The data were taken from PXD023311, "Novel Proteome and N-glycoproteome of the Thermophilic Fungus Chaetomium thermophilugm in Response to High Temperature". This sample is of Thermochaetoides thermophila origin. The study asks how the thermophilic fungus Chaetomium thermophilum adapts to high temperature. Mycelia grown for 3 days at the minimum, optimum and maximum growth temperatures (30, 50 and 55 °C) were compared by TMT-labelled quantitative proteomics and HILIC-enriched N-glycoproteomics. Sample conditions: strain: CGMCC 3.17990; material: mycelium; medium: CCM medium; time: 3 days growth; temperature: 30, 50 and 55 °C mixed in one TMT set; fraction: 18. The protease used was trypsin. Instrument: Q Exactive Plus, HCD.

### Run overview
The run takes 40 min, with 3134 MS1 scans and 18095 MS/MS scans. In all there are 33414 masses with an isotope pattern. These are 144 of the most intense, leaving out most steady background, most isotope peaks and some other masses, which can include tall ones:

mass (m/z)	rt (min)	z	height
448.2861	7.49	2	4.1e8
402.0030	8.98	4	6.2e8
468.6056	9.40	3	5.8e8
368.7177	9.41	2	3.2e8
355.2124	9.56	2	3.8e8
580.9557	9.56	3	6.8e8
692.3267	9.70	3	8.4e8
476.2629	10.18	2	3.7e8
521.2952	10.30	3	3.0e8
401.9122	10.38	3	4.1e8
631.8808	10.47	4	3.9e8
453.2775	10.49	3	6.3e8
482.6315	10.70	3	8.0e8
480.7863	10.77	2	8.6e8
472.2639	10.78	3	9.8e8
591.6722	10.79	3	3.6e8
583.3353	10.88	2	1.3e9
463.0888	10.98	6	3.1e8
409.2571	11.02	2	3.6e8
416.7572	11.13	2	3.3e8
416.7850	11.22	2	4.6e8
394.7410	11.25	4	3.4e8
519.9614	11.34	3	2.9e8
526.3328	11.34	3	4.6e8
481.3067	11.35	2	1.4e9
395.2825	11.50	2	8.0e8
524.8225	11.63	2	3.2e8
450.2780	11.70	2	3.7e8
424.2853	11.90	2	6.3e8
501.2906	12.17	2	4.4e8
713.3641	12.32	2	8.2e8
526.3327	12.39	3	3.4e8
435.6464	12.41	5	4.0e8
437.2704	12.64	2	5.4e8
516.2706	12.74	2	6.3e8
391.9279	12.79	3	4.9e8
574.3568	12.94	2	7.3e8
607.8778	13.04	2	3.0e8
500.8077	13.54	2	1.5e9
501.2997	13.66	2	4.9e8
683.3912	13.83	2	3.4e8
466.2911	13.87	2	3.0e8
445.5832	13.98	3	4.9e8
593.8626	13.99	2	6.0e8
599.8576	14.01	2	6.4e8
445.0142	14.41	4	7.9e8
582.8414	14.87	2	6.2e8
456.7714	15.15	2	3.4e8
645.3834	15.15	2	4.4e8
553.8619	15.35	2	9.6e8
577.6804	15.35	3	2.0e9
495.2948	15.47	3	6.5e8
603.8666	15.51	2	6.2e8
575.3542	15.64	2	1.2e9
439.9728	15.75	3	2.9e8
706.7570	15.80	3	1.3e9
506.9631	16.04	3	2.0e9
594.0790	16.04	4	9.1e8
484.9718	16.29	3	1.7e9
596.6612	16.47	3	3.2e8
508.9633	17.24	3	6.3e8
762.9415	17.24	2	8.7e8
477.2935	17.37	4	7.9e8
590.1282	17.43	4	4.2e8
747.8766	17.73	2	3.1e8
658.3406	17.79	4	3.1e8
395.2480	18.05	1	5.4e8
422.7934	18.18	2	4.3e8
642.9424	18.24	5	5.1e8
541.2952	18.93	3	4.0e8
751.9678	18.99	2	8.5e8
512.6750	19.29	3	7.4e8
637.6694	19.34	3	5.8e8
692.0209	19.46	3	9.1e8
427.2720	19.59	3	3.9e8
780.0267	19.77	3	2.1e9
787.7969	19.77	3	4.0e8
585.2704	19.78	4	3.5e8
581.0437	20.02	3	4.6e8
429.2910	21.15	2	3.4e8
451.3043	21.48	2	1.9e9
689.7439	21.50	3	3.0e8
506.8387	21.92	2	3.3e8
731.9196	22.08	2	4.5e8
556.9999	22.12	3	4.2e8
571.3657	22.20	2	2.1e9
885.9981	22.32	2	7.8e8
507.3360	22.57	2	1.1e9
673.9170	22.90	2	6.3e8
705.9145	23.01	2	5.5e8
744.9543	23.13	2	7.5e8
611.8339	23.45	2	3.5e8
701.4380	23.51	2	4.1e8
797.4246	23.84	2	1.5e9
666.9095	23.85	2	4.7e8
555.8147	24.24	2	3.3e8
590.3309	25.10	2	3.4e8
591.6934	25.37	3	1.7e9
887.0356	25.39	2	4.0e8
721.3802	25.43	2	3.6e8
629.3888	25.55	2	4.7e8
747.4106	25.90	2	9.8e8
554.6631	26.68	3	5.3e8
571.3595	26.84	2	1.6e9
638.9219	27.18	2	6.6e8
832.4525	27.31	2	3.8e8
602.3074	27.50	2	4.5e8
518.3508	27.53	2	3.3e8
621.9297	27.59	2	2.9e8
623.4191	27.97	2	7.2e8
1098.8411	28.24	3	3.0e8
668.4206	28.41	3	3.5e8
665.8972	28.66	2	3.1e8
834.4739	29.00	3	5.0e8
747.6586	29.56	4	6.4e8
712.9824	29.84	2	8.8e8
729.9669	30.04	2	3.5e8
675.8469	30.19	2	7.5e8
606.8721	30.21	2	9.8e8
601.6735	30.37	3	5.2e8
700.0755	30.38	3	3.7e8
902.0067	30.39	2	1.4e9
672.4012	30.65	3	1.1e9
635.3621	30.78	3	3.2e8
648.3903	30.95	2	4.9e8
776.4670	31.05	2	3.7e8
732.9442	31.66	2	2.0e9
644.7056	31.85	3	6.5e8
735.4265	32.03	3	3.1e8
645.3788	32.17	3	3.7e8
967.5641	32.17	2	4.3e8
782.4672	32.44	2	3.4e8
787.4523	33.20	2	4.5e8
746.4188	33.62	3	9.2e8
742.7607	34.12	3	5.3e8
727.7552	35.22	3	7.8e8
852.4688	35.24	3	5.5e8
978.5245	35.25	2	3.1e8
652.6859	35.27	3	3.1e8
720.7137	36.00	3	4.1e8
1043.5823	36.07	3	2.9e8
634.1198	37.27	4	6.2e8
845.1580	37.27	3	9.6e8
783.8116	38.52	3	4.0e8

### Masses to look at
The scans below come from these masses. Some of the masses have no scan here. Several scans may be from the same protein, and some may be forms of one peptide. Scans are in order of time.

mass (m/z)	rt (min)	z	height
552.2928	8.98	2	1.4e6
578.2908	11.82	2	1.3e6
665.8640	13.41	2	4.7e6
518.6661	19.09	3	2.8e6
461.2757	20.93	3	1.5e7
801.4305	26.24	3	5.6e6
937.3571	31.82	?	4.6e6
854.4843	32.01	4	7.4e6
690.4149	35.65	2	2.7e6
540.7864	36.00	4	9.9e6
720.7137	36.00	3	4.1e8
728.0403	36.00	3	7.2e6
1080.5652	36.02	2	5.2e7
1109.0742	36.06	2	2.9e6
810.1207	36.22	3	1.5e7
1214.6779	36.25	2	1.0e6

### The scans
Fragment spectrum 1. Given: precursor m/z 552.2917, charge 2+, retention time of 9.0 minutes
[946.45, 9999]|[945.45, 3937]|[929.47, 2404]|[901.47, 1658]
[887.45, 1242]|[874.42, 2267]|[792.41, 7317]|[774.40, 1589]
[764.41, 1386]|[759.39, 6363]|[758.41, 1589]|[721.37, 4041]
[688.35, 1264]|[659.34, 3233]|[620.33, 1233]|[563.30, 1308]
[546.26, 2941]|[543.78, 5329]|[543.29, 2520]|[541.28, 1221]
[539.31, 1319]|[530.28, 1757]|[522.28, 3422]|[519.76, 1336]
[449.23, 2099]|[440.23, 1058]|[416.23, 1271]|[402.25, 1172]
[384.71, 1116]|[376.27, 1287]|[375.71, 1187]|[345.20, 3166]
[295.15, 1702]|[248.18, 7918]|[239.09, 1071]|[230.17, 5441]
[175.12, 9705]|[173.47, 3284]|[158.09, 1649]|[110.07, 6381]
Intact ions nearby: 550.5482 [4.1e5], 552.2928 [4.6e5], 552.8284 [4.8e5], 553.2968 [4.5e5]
Shortlist: no peptide assigned

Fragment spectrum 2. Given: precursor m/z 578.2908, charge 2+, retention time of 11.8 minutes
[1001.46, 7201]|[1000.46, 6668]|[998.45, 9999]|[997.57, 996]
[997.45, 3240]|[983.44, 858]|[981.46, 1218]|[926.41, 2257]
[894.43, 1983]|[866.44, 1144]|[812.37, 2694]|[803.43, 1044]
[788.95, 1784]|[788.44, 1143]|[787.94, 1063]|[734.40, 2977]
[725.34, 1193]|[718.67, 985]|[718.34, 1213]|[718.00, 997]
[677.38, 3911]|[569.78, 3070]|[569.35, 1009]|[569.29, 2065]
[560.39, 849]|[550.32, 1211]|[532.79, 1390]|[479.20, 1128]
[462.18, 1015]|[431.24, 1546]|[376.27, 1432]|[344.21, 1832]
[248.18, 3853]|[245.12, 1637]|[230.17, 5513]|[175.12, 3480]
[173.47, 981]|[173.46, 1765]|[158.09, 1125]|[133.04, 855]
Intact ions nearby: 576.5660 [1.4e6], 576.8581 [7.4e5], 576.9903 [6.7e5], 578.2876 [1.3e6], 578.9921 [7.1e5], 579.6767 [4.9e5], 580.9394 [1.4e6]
Shortlist: {"[TMT6plex]-NSFVGC[Carbamidomethyl]SR": 0.99}
Peak labels: 175.12 (y1); 479.20 (y4); 725.34 (y6); 812.37 (y7); 344.21 (b1); 431.24 (b2); 677.38 (b4); 734.40 (b5); 894.43 (b6); 981.46 (b7); 158.09 (y1-NH3); 245.12 (y2-NH3); 462.18 (y4-NH3); 550.32 (a3); 866.44 (a6); 569.29 (prec-H2O(2+)); 569.78 (prec-NH3(2+)); 133.04 (immonium C(cam)); 230.17 (whole tag)

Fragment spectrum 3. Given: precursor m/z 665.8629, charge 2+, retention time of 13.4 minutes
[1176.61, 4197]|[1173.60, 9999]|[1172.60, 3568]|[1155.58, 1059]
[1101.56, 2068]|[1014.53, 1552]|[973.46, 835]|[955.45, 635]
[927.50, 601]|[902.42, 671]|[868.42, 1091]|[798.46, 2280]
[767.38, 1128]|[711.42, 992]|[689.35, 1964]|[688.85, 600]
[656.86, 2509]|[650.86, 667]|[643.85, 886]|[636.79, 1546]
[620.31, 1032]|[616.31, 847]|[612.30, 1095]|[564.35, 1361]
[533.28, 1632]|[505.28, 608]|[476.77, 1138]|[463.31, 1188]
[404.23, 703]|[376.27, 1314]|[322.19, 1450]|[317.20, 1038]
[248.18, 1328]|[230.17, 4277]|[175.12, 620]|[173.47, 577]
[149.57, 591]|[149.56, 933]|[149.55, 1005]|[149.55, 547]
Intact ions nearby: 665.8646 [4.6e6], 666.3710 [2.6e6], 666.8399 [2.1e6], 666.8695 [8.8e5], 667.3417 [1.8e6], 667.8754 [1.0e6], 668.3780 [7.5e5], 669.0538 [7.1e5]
Shortlist: {"[TMT6plex]-SSESFTSK[TMT6plex]": 0.99}
Peak labels: 376.27 (y1); 463.31 (y2); 564.35 (y3); 711.42 (y4); 798.46 (y5); 927.50 (y6); 1014.53 (y7); 317.20 (b1); 404.23 (b2); 533.28 (b3); 620.31 (b4); 767.38 (b5); 868.42 (b6); 955.45 (b7); 505.28 (a3); 656.86 (prec-H2O(2+)); 230.17 (whole tag)

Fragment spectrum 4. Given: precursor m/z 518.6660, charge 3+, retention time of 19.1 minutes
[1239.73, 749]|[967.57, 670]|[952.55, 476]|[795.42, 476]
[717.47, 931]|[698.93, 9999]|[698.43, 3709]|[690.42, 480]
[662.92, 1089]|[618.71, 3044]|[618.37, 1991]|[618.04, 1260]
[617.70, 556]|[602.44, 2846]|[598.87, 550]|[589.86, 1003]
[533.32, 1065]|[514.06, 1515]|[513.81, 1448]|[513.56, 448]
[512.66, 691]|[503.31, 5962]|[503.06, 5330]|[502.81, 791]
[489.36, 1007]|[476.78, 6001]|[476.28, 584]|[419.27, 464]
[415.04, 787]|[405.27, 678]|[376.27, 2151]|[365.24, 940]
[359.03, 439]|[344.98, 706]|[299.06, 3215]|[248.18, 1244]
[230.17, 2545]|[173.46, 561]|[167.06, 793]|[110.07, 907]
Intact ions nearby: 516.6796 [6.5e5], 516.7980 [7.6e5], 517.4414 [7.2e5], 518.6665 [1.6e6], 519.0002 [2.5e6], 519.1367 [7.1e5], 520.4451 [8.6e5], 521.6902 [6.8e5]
Shortlist: {"[TMT6plex]-K[TMT6plex]SYDLLK[TMT6plex]": 0.99}
Peak labels: 376.27 (y1); 489.36 (y2); 602.44 (y3); 717.47 (y4); 967.57 (y6); 419.27 (b3(2+)); 952.55 (b4); 476.78 (b4(2+)); 533.32 (b5(2+)); 589.86 (b6(2+)); 512.66 (prec-H2O(3+)); 230.17 (whole tag)

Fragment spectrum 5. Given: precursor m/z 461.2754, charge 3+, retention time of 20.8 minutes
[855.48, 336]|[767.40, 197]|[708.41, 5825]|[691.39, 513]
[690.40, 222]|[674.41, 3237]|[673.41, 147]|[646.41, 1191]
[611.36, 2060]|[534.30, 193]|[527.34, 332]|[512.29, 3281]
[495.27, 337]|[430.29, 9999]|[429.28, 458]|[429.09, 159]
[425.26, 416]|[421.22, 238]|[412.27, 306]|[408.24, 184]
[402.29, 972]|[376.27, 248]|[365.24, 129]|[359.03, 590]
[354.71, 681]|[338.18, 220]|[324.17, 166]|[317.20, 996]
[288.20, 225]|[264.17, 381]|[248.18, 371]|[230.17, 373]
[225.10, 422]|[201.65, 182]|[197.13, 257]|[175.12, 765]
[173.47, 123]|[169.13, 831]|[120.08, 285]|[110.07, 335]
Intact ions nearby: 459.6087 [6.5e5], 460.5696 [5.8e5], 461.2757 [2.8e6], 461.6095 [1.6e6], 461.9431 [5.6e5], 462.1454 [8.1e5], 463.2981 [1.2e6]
Shortlist: {"[TMT6plex]-SIPFPVSHIR": 0.99}
Peak labels: 175.12 (y1); 288.20 (y2); 425.26 (y3); 512.29 (y4); 611.36 (y5); 708.41 (y6); 354.71 (y6(2+)); 855.48 (y7); 317.20 (b1); 430.29 (b2); 527.34 (b3); 674.41 (b4); 408.24 (y3-NH3); 495.27 (y4-NH3); 690.40 (y6-H2O); 691.39 (y6-NH3); 412.27 (b2-H2O); 402.29 (a2); 646.41 (a4); 169.13 (internal-PV-CO); 197.13 (internal-PV); 225.10 (internal-SH); 324.17 (internal-VSH); 338.18 (internal-SHI); 421.22 (internal-PVSH); 534.30 (internal-PVSHI); 110.07 (immonium H); 120.08 (immonium F); 230.17 (whole tag)

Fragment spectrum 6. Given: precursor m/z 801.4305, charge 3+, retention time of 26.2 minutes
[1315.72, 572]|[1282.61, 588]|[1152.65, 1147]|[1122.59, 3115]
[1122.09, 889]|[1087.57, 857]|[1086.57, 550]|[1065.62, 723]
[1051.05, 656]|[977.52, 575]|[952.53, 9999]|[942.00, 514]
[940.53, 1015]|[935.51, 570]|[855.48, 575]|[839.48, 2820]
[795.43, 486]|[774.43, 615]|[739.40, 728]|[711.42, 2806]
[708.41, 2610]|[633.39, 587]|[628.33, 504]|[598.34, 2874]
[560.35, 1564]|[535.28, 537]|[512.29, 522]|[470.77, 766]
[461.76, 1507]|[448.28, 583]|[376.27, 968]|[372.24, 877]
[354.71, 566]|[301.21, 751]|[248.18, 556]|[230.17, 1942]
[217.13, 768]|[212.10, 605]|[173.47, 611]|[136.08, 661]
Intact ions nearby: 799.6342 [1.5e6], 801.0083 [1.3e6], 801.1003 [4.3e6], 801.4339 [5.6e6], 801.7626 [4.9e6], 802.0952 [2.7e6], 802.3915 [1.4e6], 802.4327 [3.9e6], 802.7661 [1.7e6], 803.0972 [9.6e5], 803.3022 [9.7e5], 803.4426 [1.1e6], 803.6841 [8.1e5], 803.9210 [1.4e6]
Compared with scan 5, this peptide measures about 1020.47 Da heavier. Recurring here: that scan's y4, y6, y6(2+) and y7.
Shortlist: {"[TMT6plex]-AAPEIQTM[Oxidation]YSIPFPVSHIR": 0.99}
Peak labels: 512.29 (y4); 708.41 (y6); 354.71 (y6(2+)); 855.48 (y7); 952.53 (y8); 1065.62 (y9); 1152.65 (y10); 1315.72 (y11); 301.21 (b1); 372.24 (b2); 598.34 (b4); 711.42 (b5); 839.48 (b6); 940.53 (b7); 1087.57 (b8); 935.51 (y8-NH3); 136.08 (immonium Y); 230.17 (whole tag)

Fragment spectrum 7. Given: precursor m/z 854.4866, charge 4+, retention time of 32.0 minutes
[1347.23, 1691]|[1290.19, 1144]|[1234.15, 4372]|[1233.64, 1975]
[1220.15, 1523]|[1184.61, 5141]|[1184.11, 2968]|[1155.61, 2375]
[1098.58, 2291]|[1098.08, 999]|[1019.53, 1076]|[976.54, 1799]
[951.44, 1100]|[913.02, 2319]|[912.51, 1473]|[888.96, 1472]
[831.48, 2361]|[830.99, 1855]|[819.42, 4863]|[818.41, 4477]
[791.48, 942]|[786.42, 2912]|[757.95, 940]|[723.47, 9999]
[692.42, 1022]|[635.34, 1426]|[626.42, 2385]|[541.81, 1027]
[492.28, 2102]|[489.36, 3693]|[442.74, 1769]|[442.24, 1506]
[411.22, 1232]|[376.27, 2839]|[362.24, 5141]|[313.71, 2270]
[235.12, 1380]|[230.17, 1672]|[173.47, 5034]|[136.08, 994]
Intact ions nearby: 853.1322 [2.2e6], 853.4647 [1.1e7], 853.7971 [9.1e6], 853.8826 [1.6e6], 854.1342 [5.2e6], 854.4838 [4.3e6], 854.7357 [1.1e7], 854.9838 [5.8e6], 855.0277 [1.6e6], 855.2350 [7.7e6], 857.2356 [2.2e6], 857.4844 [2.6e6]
Shortlist: {"[TMT6plex]-VSLYVIENRPLFYQQDN[Deamidated]GVLLPHLK[TMT6plex]": 0.85, "[TMT6plex]-VSLYVIENRPLFYQQ[Deamidated]DNGVLLPHLK[TMT6plex]": 0.10}
Peak labels under the best match: 376.27 (y1); 489.36 (y2); 626.42 (y3); 313.71 (y3(2+)); 723.47 (y4); 362.24 (y4(2+)); 692.42 (b4); 791.48 (b5); 830.99 (b12(2+)); 912.51 (b13(2+)); 976.54 (b14(2+)); 1098.08 (b16(2+)); 1155.61 (b17(2+)); 1184.11 (b18(2+)); 1233.64 (b19(2+)); 1290.19 (b20(2+)); 235.12 (internal-PH); 136.08 (immonium Y); 230.17 (whole tag); 831.48 (b12(2+) isotope); 913.02 (b13(2+) isotope); 1098.58 (b16(2+) isotope); 1184.61 (b18(2+) isotope); 1234.15 (b19(2+) isotope)

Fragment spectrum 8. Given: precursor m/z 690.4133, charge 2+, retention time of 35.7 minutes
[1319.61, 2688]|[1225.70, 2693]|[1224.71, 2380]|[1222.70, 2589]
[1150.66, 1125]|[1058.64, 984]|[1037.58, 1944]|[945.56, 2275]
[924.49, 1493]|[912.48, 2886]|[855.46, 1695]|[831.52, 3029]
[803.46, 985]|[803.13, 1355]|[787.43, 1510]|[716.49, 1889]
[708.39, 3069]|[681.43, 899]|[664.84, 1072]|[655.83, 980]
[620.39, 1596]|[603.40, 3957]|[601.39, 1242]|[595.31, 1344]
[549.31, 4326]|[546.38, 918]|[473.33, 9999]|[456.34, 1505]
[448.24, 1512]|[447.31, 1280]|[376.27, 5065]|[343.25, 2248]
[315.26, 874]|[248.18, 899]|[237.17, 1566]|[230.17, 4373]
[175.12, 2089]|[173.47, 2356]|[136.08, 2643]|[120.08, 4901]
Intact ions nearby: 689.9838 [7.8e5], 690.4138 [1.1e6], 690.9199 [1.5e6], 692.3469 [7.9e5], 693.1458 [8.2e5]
Shortlist: {"[TMT6plex]-LLFIDNIFR": 0.99}
Peak labels: 175.12 (y1); 549.31 (y4); 924.49 (y7); 1037.58 (y8); 343.25 (b1); 456.34 (b2); 603.40 (b3); 716.49 (b4); 831.52 (b5); 945.56 (b6); 1058.64 (b7); 315.26 (a1); 120.08 (immonium F); 230.17 (whole tag)

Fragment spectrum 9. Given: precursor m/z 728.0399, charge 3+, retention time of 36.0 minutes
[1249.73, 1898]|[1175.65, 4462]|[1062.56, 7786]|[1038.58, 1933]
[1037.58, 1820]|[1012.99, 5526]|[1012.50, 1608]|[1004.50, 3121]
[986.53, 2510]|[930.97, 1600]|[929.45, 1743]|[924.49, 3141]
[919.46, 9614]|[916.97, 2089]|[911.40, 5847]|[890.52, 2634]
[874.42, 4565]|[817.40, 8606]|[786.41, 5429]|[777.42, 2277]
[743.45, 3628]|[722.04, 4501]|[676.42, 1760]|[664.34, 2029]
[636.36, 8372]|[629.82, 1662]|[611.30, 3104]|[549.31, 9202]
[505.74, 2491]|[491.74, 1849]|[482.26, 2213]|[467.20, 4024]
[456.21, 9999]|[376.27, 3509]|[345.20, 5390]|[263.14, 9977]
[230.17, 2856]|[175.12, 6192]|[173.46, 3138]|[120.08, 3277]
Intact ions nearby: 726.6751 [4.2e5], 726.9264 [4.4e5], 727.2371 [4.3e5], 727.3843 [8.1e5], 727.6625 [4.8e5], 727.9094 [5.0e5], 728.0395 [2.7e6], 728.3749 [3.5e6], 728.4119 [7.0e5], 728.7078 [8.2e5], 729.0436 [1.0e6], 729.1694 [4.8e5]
Shortlist: no confident match

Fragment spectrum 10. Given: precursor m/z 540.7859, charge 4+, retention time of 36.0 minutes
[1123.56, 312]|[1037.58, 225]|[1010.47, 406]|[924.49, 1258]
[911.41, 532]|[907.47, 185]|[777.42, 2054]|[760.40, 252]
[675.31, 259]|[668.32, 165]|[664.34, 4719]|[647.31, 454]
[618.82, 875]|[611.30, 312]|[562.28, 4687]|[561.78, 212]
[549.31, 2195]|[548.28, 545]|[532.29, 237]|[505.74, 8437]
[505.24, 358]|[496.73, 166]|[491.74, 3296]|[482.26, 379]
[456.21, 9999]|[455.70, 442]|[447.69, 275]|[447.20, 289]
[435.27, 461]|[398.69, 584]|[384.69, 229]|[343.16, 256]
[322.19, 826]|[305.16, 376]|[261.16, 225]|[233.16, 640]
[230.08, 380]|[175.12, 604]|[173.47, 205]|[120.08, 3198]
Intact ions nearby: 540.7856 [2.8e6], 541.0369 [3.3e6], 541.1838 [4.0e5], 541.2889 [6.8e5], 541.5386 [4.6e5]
Compared with scan 8, this peptide measures about 780.30 Da heavier. Recurring here: scan 8's y1, y4, y7 and y8. Moved by the same mass: scan 8's b1 to 1123.56 (b8 here).
Shortlist: {"[TMT6plex]-DHEGQDVLLFIDNIFR": 0.99}
Peak labels: 175.12 (y1); 322.19 (y2); 435.27 (y3); 549.31 (y4); 664.34 (y5); 777.42 (y6); 924.49 (y7); 1037.58 (y8); 482.26 (b2); 611.30 (b3); 668.32 (b4); 398.69 (b5(2+)); 911.41 (b6); 456.21 (b6(2+)); 1010.47 (b7); 505.74 (b7(2+)); 1123.56 (b8); 562.28 (b8(2+)); 618.82 (b9(2+)); 305.16 (y2-NH3); 532.29 (y4-NH3); 647.31 (y5-NH3); 760.40 (y6-NH3); 907.47 (y7-NH3); 447.20 (b6-H2O(2+)); 447.69 (b6-NH3(2+)); 496.73 (b7-H2O(2+)); 230.08 (internal-DN); 233.16 (internal-LF-CO); 261.16 (internal-LF); 343.16 (internal-QDV); 120.08 (immonium F)

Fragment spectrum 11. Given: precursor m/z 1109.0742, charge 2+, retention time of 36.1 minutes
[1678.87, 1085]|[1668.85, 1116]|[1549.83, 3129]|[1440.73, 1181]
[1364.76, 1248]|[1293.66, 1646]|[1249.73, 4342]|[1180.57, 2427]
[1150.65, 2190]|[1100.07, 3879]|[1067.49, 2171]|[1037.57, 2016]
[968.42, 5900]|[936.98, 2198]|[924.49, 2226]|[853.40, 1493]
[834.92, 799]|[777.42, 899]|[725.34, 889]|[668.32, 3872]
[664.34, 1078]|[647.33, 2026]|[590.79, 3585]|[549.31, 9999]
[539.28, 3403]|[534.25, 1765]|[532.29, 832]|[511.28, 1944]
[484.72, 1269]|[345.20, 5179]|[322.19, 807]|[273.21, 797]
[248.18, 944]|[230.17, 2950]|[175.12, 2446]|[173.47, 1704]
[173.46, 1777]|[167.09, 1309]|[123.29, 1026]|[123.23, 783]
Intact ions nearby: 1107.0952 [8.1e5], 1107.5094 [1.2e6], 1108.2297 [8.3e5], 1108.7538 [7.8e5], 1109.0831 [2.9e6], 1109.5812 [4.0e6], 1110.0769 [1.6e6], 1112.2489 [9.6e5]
Against scan 10, the neutral mass is about 57.02 Da heavier. Recurring here: scan 10's y1, y2, y4, y5, y6, y7 and y8. Shifted by that mass: scan 10's b2 to 539.28, b3 to 668.32, b4 to 725.34, b6 to 968.42, b7 to 1067.49.
Shortlist: {"[TMT6plex]-DH[Carbamidomethyl]EGQDVLLFIDNIFR": 0.90}
Peak labels: 175.12 (y1); 322.19 (y2); 549.31 (y4); 664.34 (y5); 777.42 (y6); 924.49 (y7); 1037.57 (y8); 1150.65 (y9); 1249.73 (y10); 1364.76 (y11); 1549.83 (y13); 1678.87 (y14); 936.98 (y15(2+)); 345.20 (b1); 539.28 (b2); 668.32 (b3); 725.34 (b4); 853.40 (b5); 968.42 (b6); 1067.49 (b7); 1180.57 (b8); 590.79 (b8(2+)); 1293.66 (b9); 647.33 (b9(2+)); 1440.73 (b10); 1668.85 (b12); 834.92 (b12(2+)); 532.29 (y4-NH3); 511.28 (a2); 1100.07 (prec-H2O(2+)); 230.17 (whole tag)

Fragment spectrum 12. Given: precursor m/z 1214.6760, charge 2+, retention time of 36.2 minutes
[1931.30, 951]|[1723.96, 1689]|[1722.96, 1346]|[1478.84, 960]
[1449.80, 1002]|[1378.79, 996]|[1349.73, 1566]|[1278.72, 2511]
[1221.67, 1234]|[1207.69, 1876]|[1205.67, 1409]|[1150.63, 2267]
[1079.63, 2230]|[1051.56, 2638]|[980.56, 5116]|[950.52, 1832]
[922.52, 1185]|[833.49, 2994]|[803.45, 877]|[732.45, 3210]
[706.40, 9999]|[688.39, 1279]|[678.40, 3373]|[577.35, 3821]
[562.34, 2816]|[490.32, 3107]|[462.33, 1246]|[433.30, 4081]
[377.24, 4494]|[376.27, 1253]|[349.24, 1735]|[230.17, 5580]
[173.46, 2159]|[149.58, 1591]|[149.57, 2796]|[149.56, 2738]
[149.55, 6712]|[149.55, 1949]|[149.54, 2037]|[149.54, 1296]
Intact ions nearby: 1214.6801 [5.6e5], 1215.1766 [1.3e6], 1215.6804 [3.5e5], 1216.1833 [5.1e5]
Shortlist: {"[TMT6plex]-FLSQ[Deamidated]PFTVAQVFTGIEGK[TMT6plex]": 0.99}
Peak labels: 376.27 (y1); 433.30 (y2); 562.34 (y3); 732.45 (y5); 833.49 (y6); 980.56 (y7); 1079.63 (y8); 1207.69 (y9); 1278.72 (y10); 1478.84 (y12); 1722.96 (y14); 377.24 (b1); 490.32 (b2); 577.35 (b3); 706.40 (b4); 803.45 (b5); 950.52 (b6); 1051.56 (b7); 1150.63 (b8); 1221.67 (b9); 1349.73 (b10); 688.39 (b4-H2O); 349.24 (a1); 462.33 (a2); 678.40 (a4); 922.52 (a6); 1205.67 (prec-H2O(2+)); 230.17 (whole tag); 1723.96 (y14 isotope)

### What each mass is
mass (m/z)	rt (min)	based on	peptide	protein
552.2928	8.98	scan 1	not assigned	-
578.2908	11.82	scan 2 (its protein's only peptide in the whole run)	[TMT6plex]-NSFVGC[Carbamidomethyl]SR	Serine/threonine-protein kinase BUR1 (G0S7H0) (rests on one peptide)
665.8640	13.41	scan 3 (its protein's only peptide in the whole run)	[TMT6plex]-SSESFTSK[TMT6plex]	Protein BTN (G0RYX5) (rests on one peptide)
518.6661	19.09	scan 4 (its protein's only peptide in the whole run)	[TMT6plex]-K[TMT6plex]SYDLLK[TMT6plex]	Acyl-protein thioesterase 1 (G0S154) (rests on one peptide)
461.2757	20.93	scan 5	[TMT6plex]-SIPFPVSHIR	NADH-ubiquinone oxidoreductase B14 subunit-like protein (G0S4Q3)
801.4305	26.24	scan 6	[TMT6plex]-AAPEIQTM[Oxidation]YSIPFPVSHIR	NADH-ubiquinone oxidoreductase B14 subunit-like protein (G0S4Q3)
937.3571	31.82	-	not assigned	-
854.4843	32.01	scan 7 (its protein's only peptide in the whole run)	[TMT6plex]-VSLYVIENRPLFYQQDN[Deamidated]GVLLPHLK[TMT6plex] (site uncertain)	Translation machinery-associated protein 20 (G0S4J5) (rests on one peptide)
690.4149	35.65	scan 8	[TMT6plex]-LLFIDNIFR	ATP synthase subunit beta (G0RYC9)
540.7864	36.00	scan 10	[TMT6plex]-DHEGQDVLLFIDNIFR	ATP synthase subunit beta (G0RYC9)
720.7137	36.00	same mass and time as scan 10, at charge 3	[TMT6plex]-DHEGQDVLLFIDNIFR	ATP synthase subunit beta (G0RYC9)
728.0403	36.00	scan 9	not assigned	-
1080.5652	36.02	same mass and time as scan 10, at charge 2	[TMT6plex]-DHEGQDVLLFIDNIFR	ATP synthase subunit beta (G0RYC9)
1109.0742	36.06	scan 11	[TMT6plex]-DH[Carbamidomethyl]EGQDVLLFIDNIFR	ATP synthase subunit beta (G0RYC9)
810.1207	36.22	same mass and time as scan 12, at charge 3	[TMT6plex]-FLSQ[Deamidated]PFTVAQVFTGIEGK[TMT6plex]	ATP synthase subunit beta (G0RYC9)
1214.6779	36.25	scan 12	[TMT6plex]-FLSQ[Deamidated]PFTVAQVFTGIEGK[TMT6plex]	ATP synthase subunit beta (G0RYC9)

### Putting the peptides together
- Scans 5 and 6: 2 peptides of NADH-ubiquinone oxidoreductase B14 subunit-like protein (CTHT_0023140, G0S4Q3, Chaetomium thermophilum). These scans cover residues 35-53 of its 124 residues.
- Scans 8, 10, 11 and 12: 3 peptides of ATP synthase subunit beta (CTHT_0006240, G0RYC9, Chaetomium thermophilum). These scans cover residues 287-302 and 455-472 of its 524 residues.